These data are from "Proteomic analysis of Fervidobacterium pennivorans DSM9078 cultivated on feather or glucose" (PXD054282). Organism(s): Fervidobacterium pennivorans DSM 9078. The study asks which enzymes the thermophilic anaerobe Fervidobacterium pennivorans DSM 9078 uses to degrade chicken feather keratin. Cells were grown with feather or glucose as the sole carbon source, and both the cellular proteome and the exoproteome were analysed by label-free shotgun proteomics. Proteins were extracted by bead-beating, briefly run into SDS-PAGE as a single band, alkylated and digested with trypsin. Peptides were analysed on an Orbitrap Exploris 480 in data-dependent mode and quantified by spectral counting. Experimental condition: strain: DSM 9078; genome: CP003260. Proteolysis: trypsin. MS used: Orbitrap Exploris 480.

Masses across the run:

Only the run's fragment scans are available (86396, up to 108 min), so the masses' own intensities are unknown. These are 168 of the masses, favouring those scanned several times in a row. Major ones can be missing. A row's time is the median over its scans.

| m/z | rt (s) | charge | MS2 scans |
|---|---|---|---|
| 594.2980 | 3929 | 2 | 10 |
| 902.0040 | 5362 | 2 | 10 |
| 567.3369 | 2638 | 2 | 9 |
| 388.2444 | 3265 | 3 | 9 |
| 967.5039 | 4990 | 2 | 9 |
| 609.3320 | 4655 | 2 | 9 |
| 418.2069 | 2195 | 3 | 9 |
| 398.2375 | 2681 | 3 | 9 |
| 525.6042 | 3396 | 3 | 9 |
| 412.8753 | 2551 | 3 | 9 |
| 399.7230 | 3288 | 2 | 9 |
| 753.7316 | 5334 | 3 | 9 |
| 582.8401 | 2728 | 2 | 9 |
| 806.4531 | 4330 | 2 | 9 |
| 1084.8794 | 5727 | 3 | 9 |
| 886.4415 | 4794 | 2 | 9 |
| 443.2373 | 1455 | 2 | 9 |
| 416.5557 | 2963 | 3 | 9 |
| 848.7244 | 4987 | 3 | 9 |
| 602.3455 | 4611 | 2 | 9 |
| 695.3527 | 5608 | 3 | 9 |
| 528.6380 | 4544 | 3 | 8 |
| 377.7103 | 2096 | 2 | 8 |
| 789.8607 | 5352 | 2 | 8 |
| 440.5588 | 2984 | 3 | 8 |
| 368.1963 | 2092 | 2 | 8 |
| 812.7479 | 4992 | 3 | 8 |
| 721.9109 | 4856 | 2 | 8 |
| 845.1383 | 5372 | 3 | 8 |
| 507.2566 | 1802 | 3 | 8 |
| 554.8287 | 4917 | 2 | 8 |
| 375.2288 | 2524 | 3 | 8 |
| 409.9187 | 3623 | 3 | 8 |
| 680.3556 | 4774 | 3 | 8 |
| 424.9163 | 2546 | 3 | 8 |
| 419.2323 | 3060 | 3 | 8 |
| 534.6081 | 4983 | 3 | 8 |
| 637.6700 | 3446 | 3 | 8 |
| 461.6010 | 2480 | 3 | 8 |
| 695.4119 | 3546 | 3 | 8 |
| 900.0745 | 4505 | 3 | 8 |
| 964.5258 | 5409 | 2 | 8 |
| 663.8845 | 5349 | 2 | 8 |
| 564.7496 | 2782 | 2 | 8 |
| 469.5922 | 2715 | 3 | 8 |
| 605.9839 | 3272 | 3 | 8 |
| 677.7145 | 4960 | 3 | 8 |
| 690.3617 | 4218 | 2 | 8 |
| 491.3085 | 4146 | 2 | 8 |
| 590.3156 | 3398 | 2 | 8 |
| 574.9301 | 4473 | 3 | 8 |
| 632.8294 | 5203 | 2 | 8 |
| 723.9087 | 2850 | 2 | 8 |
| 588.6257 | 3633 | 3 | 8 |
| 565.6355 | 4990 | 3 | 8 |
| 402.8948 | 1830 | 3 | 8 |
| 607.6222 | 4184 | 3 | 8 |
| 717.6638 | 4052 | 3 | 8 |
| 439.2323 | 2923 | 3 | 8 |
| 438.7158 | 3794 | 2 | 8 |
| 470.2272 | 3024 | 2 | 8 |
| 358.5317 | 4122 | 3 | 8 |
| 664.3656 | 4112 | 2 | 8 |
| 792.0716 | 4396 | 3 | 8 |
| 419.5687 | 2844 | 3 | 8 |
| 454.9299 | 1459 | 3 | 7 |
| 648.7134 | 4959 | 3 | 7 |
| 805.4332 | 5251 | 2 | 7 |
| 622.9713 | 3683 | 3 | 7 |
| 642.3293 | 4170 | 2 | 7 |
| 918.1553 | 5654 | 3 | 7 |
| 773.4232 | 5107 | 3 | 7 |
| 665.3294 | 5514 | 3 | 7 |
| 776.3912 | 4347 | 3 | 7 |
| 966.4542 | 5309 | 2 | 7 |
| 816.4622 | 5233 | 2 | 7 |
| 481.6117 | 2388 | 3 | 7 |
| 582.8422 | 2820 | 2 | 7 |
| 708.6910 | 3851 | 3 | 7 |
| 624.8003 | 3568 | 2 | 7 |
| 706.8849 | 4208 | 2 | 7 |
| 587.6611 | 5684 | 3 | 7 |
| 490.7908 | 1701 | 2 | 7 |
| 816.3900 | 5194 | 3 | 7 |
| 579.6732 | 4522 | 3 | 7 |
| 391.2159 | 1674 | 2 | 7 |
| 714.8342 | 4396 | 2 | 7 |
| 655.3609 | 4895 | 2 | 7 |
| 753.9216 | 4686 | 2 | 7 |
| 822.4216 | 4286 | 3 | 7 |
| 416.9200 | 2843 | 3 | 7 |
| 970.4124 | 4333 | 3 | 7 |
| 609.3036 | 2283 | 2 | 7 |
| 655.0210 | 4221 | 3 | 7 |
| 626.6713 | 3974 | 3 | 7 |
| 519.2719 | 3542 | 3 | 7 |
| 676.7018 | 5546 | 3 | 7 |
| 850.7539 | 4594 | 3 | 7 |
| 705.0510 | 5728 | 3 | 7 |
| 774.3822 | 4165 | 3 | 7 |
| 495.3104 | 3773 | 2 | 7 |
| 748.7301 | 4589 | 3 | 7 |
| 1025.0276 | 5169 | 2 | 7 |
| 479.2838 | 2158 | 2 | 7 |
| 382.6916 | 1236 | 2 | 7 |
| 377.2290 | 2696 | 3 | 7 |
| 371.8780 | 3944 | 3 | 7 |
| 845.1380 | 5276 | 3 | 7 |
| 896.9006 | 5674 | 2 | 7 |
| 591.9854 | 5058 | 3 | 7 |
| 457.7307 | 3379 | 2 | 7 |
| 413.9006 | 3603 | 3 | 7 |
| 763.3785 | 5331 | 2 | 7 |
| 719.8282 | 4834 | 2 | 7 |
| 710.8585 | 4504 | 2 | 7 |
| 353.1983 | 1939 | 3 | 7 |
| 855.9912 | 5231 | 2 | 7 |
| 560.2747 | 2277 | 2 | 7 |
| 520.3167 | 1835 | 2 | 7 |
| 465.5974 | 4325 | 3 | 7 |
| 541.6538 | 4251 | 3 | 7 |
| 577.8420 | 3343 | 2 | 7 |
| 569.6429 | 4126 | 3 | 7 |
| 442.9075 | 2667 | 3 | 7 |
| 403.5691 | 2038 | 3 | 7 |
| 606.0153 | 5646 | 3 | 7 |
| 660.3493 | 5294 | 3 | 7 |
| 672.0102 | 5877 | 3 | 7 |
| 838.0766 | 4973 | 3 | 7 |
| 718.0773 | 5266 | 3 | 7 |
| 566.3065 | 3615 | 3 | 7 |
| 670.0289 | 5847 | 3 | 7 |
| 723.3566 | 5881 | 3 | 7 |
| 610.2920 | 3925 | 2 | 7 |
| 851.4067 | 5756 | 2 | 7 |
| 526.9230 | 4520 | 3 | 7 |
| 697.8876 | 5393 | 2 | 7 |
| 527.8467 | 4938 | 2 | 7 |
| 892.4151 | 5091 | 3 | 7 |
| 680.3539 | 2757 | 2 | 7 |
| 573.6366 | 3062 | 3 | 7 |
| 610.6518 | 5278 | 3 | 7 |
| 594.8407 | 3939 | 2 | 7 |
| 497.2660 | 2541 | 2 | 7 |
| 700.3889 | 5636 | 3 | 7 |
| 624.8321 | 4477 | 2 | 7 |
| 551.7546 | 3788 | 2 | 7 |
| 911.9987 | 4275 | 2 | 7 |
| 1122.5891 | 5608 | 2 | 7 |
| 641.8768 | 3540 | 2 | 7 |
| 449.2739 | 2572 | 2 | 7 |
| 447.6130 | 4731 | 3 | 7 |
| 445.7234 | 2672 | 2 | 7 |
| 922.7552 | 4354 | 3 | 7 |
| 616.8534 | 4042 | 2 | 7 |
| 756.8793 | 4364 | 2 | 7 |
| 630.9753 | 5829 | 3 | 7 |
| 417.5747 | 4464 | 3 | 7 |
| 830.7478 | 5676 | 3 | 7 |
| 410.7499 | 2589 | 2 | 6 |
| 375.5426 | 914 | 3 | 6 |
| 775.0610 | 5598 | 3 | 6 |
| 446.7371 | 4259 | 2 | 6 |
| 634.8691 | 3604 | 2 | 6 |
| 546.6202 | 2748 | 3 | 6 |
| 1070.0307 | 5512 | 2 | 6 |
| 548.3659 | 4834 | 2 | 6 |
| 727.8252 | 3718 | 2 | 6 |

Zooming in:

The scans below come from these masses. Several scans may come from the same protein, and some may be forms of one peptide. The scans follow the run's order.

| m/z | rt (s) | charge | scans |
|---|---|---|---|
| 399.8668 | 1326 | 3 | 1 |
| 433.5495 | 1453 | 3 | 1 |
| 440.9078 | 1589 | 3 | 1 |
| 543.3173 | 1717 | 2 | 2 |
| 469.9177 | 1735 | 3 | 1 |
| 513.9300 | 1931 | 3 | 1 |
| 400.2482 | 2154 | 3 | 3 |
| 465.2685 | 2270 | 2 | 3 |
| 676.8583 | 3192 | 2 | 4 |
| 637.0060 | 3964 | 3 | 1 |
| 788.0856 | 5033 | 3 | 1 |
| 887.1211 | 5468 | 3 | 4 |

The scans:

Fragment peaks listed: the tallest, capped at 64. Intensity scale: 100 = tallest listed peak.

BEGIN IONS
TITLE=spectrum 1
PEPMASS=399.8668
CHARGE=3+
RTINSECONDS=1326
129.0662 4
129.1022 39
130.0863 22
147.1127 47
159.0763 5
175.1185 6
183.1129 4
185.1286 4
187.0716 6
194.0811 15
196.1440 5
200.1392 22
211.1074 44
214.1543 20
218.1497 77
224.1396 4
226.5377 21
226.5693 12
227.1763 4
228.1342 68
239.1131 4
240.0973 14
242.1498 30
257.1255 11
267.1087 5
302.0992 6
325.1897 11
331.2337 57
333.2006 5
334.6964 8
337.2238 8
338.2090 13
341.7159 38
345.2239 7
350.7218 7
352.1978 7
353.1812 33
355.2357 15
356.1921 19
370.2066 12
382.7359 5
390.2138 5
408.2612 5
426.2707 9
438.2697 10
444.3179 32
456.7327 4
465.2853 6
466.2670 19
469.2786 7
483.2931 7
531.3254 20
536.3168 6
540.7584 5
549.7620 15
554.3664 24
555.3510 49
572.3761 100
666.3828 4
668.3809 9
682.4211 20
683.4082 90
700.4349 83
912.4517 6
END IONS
Peaks accounted for: {"a2": 129.1022, "y1": 175.1185, "y6^2": 334.6964, "y3": 345.2239, "y7-18^2": 390.2138, "y8^2": 456.7327, "y5": 531.3254, "y10-18^2": 540.7584, "y10^2": 549.7620, "y6": 668.3809, "y8": 912.4517}
Ranked matches:
1. VGEDEHSVGLR, good

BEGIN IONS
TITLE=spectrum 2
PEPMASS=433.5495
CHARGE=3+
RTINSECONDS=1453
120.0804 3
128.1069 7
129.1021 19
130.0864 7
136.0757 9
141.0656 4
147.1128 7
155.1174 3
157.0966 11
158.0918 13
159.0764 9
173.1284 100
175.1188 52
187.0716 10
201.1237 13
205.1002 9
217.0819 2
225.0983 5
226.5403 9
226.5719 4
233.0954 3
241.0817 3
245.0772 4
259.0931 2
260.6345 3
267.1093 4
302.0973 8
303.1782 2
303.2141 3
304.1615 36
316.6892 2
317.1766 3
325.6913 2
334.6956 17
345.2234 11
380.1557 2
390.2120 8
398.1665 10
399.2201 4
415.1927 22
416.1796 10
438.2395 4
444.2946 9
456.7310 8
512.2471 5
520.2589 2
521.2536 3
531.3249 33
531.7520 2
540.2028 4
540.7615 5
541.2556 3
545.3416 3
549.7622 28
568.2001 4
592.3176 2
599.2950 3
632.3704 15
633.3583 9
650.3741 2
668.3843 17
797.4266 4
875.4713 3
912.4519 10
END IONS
Relative to scan 1, the neutral mass is about 101.05 Da heavier. Shared peaks include that scan's y1, y3, y5, y6, y6^2, y8, y8^2 and y10^2.
Peaks accounted for: {"internal-VG-28": 129.1021, "internal-VG": 157.0966, "y1-17": 158.0918, "internal-GE-28": 159.0764, "a2": 173.1284, "y1": 175.1188, "internal-GE": 187.0716, "b2": 201.1237, "internal-ED-28": 217.0819, "internal-HS": 225.0983, "internal-ED": 245.0772, "internal-EH": 267.1093, "internal-GED": 302.0973, "y6-18^2": 325.6913, "y6^2": 334.6956, "y3": 345.2234, "y7-18^2": 390.2120, "y7^2": 399.2201, "y4": 444.2946, "y8^2": 456.7310, "y9-18^2": 512.2471, "y9^2": 521.2536, "y5": 531.3249, "y10-18^2": 540.7615, "y10^2": 549.7622, "y11^2": 599.2950, "y6-18": 650.3741, "y6": 668.3843, "y7": 797.4266, "y8": 912.4519}
Ranked matches:
1. TVGEDEHSVGLR, firm

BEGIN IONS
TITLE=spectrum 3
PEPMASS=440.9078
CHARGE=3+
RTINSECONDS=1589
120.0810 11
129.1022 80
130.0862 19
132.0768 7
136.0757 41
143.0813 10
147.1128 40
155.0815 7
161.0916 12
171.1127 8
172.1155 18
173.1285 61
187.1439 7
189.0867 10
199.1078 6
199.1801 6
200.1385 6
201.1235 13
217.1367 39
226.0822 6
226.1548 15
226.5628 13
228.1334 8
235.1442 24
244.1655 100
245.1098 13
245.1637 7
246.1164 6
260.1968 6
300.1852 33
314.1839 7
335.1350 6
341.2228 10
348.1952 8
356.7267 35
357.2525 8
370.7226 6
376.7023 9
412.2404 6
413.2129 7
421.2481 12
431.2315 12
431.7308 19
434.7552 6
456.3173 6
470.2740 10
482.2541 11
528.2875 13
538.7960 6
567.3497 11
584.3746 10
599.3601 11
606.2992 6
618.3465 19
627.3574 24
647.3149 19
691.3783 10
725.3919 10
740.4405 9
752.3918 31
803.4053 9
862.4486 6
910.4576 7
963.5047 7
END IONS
Peaks accounted for: {"y1-18": 129.1022, "y1-17": 130.0862, "y1": 147.1128, "a2": 217.1367, "y2": 260.1968, "y7^2": 431.7308, "y8^2": 482.2541, "y9^2": 538.7960, "y6": 725.3919, "y7": 862.4486, "y8": 963.5047}
Ranked matches:
1. MIITHNDVHIK, firm

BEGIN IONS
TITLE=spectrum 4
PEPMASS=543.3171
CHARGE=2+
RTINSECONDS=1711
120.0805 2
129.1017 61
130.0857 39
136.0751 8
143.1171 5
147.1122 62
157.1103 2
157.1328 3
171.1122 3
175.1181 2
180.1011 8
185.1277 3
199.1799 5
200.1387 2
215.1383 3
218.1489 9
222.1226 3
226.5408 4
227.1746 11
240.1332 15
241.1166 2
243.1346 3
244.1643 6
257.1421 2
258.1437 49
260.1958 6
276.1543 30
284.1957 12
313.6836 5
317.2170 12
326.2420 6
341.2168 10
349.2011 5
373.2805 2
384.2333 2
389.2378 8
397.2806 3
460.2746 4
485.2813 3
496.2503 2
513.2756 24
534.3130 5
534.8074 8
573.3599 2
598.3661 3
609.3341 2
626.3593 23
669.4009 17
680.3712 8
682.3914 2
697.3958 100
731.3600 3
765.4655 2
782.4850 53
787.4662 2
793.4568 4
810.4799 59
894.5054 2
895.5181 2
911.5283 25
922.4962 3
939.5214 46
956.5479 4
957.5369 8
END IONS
Peaks accounted for: {"y1-18": 129.1017, "y1-17": 130.0857, "y1": 147.1122, "internal-LA-28": 157.1328, "internal-LA": 185.1277, "internal-EL-28": 215.1383, "internal-EL": 243.1346, "b4^2": 257.1421, "y2-18": 258.1437, "y2": 276.1543, "b5^2": 313.6836, "b6^2": 349.2011, "b3": 384.2333, "y3": 389.2378, "y4": 460.2746, "a4": 485.2813, "b4-17": 496.2503, "b4": 513.2756, "prec-18^2": 534.3130, "prec-17^2": 534.8074, "y5": 573.3599, "a5": 598.3661, "b5-17": 609.3341, "b5": 626.3593, "a6": 669.4009, "b6-17": 680.3712, "b6": 697.3958, "a7": 782.4850, "b7-17": 793.4568, "b7": 810.4799, "a8": 911.5283, "b8-17": 922.4962, "b8": 939.5214}
Ranked matches:
1. RLNELAIEK, firm

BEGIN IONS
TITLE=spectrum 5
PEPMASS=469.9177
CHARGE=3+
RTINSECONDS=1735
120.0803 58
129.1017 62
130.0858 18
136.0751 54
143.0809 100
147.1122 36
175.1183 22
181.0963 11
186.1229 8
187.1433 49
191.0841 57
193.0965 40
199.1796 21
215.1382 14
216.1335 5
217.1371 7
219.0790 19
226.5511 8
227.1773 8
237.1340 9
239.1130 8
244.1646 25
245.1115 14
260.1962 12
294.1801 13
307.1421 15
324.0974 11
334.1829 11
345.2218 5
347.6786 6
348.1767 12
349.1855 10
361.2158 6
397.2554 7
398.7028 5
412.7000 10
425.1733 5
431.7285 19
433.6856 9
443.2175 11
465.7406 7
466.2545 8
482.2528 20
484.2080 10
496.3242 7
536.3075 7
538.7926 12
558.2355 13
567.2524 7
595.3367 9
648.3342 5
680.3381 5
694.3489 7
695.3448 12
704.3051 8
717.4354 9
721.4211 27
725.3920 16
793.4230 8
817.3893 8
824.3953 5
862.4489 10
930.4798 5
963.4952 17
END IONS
Compared with scan 3, the neutral mass is about 87.03 Da heavier. Recurring here: that scan's y1, y2, y6, y7, y7^2, y8, y8^2 and y9^2.
Peaks accounted for: {"y1-18": 129.1017, "y1-17": 130.0858, "y1": 147.1122, "a2": 191.0841, "b2": 219.0790, "y2": 260.1962, "y3": 397.2554, "y7^2": 431.7285, "y8^2": 482.2528, "y4": 496.3242, "y9^2": 538.7926, "y10^2": 595.3367, "y6": 725.3920, "y7": 862.4489, "y8": 963.4952}
Ranked matches:
1. SMIITHNDVHIK, firm

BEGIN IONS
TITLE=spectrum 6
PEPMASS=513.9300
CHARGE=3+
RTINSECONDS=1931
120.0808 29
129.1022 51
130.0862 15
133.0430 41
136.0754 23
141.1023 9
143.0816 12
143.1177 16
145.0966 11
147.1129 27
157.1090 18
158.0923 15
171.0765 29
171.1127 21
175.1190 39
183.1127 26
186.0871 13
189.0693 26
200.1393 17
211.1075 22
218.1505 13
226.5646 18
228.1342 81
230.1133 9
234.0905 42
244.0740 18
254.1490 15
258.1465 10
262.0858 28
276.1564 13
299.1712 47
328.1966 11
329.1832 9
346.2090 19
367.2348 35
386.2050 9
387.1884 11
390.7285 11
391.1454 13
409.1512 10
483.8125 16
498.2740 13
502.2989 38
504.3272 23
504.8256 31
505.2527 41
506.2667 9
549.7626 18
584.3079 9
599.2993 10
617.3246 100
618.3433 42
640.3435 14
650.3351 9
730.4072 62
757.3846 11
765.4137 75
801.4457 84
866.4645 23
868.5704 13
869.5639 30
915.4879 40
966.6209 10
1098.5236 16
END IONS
Compared with scan 2, the neutral mass is about 241.14 Da heavier. Shared peaks include that scan's y1, y10^2 and y11^2.
Peaks accounted for: {"a2": 143.1177, "y1-18": 157.1090, "y1-17": 158.0923, "b2": 171.1127, "y1": 175.1190, "y3-17": 328.1966, "y10^2": 549.7626, "y11^2": 599.2993, "y10": 1098.5236}
Ranked matches:
1. VAATVGEDEHSVGLR, fair

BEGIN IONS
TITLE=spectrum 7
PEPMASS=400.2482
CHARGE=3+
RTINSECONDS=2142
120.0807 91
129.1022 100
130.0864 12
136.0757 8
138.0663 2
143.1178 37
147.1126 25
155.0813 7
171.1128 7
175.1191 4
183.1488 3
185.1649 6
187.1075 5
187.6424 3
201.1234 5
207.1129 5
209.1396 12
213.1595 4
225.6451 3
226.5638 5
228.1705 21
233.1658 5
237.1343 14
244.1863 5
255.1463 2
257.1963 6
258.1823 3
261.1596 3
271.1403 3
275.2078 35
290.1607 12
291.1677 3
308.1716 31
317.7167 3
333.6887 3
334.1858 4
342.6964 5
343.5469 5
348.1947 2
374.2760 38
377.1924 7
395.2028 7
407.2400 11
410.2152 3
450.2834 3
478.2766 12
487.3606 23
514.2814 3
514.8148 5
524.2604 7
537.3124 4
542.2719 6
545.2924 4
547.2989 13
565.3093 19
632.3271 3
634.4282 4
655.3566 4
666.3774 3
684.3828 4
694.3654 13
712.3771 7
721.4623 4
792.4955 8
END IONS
Peaks accounted for: {"immonium F": 120.0807, "y1-18": 129.1022, "y1-17": 130.0864, "a2": 143.1178, "y1": 147.1126, "b2": 171.1128, "internal-IV-28": 185.1649, "y3^2": 187.6424, "internal-HV-28": 209.1396, "internal-IV": 213.1595, "internal-VK": 228.1705, "internal-FI-28": 233.1658, "internal-HV": 237.1343, "y4^2": 244.1863, "y2-18": 257.1963, "y2-17": 258.1823, "internal-FI": 261.1596, "y2": 275.2078, "b3-18": 290.1607, "b3": 308.1716, "y5^2": 317.7167, "y9^3": 343.5469, "internal-SFI": 348.1947, "y3": 374.2760, "internal-HVAS": 395.2028, "b4": 407.2400, "a5": 450.2834, "b5": 478.2766, "y4": 487.3606, "y9^2": 514.8148, "a6": 537.3124, "b6-18": 547.2989, "b6": 565.3093, "y5": 634.4282, "a7": 684.3828, "b7-18": 694.3654, "b7": 712.3771, "y6": 721.4623, "y7": 792.4955}
Ranked matches:
1. GIHVASFIVKK, firm

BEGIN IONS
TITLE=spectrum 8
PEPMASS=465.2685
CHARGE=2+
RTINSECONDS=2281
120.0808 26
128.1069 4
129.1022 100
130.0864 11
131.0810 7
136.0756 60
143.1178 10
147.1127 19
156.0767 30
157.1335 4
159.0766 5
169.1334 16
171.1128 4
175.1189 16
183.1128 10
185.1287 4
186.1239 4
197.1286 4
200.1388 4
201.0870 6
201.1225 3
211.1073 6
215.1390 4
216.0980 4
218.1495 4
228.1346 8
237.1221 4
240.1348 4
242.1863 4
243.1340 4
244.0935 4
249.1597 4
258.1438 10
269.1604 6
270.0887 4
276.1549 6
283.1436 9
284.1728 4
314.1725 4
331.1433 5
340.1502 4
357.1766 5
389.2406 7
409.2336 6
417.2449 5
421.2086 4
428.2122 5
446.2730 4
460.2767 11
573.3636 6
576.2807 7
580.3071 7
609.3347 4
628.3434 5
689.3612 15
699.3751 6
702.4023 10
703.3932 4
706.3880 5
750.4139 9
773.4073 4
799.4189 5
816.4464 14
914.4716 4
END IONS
Relative to scan 4, this peptide measures about 156.10 Da lighter. Recurring here: scan 4's y1, y2, y3, y4 and y5. Moved by the same mass: scan 4's b3 to 228.1346 (b2 here), b4 to 357.1766 (b3 here).
Peaks accounted for: {"y1-18": 129.1022, "y1-17": 130.0864, "y1": 147.1127, "a2": 200.1388, "b2-17": 211.1073, "b2": 228.1346, "y2-18": 258.1438, "y2": 276.1549, "internal-ELA": 314.1725, "b3-17": 340.1502, "b3": 357.1766, "y3": 389.2406, "internal-NELA": 428.2122, "y4": 460.2767, "y5": 573.3636, "y6": 702.4023, "y7-17": 799.4189, "y7": 816.4464}
Ranked matches:
1. LNELAIEK, firm

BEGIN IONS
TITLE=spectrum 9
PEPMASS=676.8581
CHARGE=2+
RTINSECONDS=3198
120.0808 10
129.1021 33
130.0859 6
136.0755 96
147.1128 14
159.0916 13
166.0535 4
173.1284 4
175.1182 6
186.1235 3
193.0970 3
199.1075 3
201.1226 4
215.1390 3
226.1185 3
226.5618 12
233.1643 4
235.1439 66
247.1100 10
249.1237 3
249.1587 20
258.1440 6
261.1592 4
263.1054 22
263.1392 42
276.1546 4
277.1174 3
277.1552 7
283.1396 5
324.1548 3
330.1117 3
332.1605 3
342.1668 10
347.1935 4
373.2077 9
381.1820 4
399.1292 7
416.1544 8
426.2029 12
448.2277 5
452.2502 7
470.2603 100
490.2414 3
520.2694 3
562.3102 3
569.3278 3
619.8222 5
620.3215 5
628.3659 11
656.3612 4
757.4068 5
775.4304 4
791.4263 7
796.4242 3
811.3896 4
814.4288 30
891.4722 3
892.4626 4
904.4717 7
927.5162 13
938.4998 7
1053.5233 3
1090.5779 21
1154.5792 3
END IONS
Peaks accounted for: {"y1-18": 129.1021, "y1-17": 130.0859, "immonium Y": 136.0755, "y1": 147.1128, "a2": 235.1439, "internal-YL-28": 249.1587, "y2-18": 258.1440, "b2": 263.1392, "y2": 276.1546, "internal-YL": 277.1552, "internal-PPE": 324.1548, "y3": 373.2077, "b3": 426.2029, "y4-18": 452.2502, "y4": 470.2603, "y5": 569.3278, "y6": 656.3612, "y7": 757.4068, "y8-18": 796.4242, "y8": 814.4288, "y9": 927.5162, "y10": 1090.5779}
Ranked matches:
1. YVYLGTSVPPEK, firm

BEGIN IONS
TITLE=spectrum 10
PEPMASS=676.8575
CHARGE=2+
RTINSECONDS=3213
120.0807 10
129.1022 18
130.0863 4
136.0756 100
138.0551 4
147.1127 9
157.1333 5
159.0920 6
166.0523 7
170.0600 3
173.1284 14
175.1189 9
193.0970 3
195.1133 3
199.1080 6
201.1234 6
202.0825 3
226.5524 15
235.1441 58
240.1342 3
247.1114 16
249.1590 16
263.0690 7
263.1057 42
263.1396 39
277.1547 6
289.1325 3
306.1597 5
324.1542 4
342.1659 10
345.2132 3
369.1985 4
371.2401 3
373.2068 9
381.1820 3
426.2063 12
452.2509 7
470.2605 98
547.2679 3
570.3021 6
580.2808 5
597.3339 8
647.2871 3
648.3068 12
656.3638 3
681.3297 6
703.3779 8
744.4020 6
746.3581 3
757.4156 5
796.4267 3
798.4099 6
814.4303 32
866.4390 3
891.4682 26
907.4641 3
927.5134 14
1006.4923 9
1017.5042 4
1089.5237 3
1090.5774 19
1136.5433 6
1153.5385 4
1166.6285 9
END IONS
Same precursor as scan 9 and at about the same time. Recurring here: that scan's y1, y3, y4, y6, y7, y8, y9 and y10.
Peaks accounted for: {"y1-18": 129.1022, "y1-17": 130.0863, "immonium Y": 136.0756, "y1": 147.1127, "internal-PP": 195.1133, "a2": 235.1441, "internal-YL-28": 249.1590, "b2": 263.1396, "internal-YL": 277.1547, "internal-PPE": 324.1542, "y3": 373.2068, "b3": 426.2063, "y4-18": 452.2509, "y4": 470.2605, "y6": 656.3638, "y7": 757.4156, "y8-18": 796.4267, "y8": 814.4303, "y9": 927.5134, "y10": 1090.5774}
Ranked matches:
1. YVYLGTSVPPEK, firm

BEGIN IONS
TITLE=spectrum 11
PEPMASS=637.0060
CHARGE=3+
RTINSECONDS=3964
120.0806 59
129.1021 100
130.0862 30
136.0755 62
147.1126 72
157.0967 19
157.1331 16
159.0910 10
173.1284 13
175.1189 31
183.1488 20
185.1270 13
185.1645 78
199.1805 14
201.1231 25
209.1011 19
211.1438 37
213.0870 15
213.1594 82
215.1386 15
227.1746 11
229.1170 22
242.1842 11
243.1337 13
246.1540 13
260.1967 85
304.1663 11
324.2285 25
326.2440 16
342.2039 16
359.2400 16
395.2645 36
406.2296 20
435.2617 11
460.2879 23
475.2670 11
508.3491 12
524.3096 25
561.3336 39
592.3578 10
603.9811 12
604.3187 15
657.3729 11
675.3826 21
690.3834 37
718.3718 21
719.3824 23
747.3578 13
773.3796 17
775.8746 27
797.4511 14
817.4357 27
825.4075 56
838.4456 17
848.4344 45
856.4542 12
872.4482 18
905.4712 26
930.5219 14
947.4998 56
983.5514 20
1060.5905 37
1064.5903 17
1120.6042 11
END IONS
Peaks accounted for: {"a2": 129.1021, "y1-17": 130.0862, "y1": 147.1126, "b2": 157.0967, "y2-18": 242.1842, "y2": 260.1967, "internal-ILD": 342.2039, "y7-17^2": 435.2617, "y16^3": 603.9811, "y16^3 13C": 604.3187, "b15^2": 825.4075, "y16^2": 905.4712}
Ranked matches:
1. VGEDEHSVGLREILDIK, fair

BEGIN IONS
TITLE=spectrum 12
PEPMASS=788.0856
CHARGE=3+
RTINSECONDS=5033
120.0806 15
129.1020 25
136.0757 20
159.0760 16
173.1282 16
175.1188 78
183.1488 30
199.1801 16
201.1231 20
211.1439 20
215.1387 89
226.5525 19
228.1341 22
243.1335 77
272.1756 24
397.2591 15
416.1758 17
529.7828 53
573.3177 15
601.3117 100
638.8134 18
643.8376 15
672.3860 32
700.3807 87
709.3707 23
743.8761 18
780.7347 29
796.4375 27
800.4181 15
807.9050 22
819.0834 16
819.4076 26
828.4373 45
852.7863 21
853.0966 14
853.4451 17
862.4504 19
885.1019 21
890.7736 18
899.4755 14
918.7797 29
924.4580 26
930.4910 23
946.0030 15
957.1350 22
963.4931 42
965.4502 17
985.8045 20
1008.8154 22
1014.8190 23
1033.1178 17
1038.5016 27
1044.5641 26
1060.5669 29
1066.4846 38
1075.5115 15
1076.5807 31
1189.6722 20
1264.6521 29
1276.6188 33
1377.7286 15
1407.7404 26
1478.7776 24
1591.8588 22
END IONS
Compared with scan 5, this peptide measures about 954.50 Da heavier. Recurring here: scan 5's y3, y7 and y8.
Peaks accounted for: {"y1-18": 129.1020, "a2": 215.1387, "b2": 243.1335, "y3": 397.2591, "y9-18^2": 529.7828, "y14^2": 796.4375, "y7": 862.4504, "y17^2": 946.0030, "y8": 963.4931, "y20^2": 1060.5669, "y9": 1076.5807, "y10": 1189.6722, "y12": 1407.7404, "y13": 1478.7776, "y14": 1591.8588}
Ranked matches:
1. IETGADAILASMIITHNDVHIK, good

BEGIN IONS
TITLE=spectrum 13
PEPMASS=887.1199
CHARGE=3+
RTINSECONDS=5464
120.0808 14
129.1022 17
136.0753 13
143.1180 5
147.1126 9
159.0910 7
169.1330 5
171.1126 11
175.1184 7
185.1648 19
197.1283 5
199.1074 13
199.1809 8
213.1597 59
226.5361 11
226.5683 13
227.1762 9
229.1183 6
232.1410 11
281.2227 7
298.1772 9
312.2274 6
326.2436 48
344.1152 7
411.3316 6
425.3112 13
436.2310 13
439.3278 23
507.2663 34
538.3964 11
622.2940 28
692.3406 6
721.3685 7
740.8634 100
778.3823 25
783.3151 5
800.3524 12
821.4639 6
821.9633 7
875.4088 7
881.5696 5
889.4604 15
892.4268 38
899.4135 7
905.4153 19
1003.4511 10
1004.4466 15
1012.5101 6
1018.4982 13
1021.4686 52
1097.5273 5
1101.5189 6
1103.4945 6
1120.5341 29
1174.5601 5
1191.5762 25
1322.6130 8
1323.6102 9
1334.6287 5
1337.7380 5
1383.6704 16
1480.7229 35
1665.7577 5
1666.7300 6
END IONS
Peaks accounted for: {"immonium F": 120.0808, "internal-AV-28": 143.1180, "internal-AV": 171.1126, "y1": 175.1184, "a2": 185.1648, "internal-LI-28": 199.1809, "b2": 213.1597, "internal-LI": 227.1762, "internal-VE": 229.1183, "y2": 232.1410, "b3": 326.2436, "a4": 411.3316, "y4": 436.2310, "b4": 439.3278, "y5": 507.2663, "b5": 538.3964, "y6": 622.2940, "y7": 721.3685, "y8": 778.3823, "y9-17": 875.4088, "y9": 892.4268, "y10-18": 1003.4511, "y10": 1021.4686, "y11": 1120.5341, "y12-17": 1174.5601, "y12": 1191.5762, "y13": 1322.6130, "y13 13C": 1323.6102, "b13": 1337.7380}
Ranked matches:
1. VLIIVGGTQINNDMAVENGVDAGFGR, firm

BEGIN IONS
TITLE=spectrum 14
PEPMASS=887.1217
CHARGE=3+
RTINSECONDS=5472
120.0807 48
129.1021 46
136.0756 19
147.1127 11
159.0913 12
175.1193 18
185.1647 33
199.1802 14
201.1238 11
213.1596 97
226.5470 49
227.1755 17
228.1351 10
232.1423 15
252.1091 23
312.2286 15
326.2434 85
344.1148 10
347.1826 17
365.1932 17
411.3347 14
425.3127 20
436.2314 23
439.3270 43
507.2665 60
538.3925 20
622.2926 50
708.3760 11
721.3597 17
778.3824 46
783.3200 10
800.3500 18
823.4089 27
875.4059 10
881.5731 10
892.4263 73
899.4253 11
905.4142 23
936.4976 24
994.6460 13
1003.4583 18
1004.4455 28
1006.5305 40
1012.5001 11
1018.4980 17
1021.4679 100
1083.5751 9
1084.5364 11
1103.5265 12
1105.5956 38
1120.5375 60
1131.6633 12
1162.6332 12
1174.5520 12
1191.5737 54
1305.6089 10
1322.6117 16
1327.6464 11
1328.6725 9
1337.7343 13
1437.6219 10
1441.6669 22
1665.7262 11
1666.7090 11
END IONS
The same precursor as scan 13 and at about the same time. Shared peaks include scan 13's y6, y7, y8, y9, y10, y11, y12 and y13.
Peaks accounted for: {"immonium F": 120.0807, "y1": 175.1193, "a2": 185.1647, "internal-LI-28": 199.1802, "b2": 213.1596, "internal-LI": 227.1755, "internal-IN": 228.1351, "y2": 232.1423, "b3": 326.2434, "a4": 411.3347, "y4": 436.2314, "b4": 439.3270, "y5": 507.2665, "b5": 538.3925, "y6": 622.2926, "y7": 721.3597, "y8": 778.3824, "y9-17": 875.4059, "y9": 892.4263, "y10-18": 1003.4583, "y10": 1021.4679, "y11": 1120.5375, "y12-17": 1174.5520, "y12": 1191.5737, "y13": 1322.6117, "b13": 1337.7343, "y16": 1665.7262}
Ranked matches:
1. VLIIVGGTQINNDMAVENGVDAGFGR, firm
Another precursor seems to contribute: HNLPFVDIFDENIVINENGGKFK (3+), giving y1 147.1127, b2 252.1091, b3 365.1932, b7 823.4089, b8 936.4976, y9 1006.5305, y10 1105.5956, b12 1441.6669

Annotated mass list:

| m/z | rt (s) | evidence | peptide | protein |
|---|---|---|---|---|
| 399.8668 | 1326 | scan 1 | VGEDEHSVGLR | Cobalamin binding protein (H9UEU9) |
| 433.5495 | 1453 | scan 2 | TVGEDEHSVGLR | Cobalamin binding protein (H9UEU9) |
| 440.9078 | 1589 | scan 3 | MIITHNDVHIK | Cobalamin binding protein (H9UEU9) |
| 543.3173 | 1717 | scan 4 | RLNELAIEK | Cobalamin binding protein (H9UEU9) |
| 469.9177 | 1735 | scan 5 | SMIITHNDVHIK | Cobalamin binding protein (H9UEU9) |
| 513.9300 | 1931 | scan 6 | VAATVGEDEHSVGLR (uncertain) | Cobalamin binding protein (H9UEU9), if the peptide is right |
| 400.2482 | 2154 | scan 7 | GIHVASFIVKK | Cobalamin binding protein (H9UEU9) |
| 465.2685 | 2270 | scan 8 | LNELAIEK | Cobalamin binding protein (H9UEU9) |
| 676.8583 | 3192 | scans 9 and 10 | YVYLGTSVPPEK | Cobalamin binding protein (H9UEU9) |
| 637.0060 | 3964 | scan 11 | VGEDEHSVGLREILDIK (uncertain) | Cobalamin binding protein (H9UEU9), if the peptide is right |
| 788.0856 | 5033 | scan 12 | IETGADAILASMIITHNDVHIK | Cobalamin binding protein (H9UEU9) |
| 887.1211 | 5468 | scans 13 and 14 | VLIIVGGTQINNDMAVENGVDAGFGR | Cobalamin binding protein (H9UEU9) |

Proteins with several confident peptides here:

- Scans 1, 2, 3, 4, 5, 7, 8, 9, 10, 12, 13 and 14: 10 peptides of Cobalamin binding protein (Ferpe_1994, H9UEU9). These scans cover residues 602-613, 630-641, 647-668, 672-680, 686-711 and 715-725 of its 732 residues. Scans 6 and 11 may belong here too.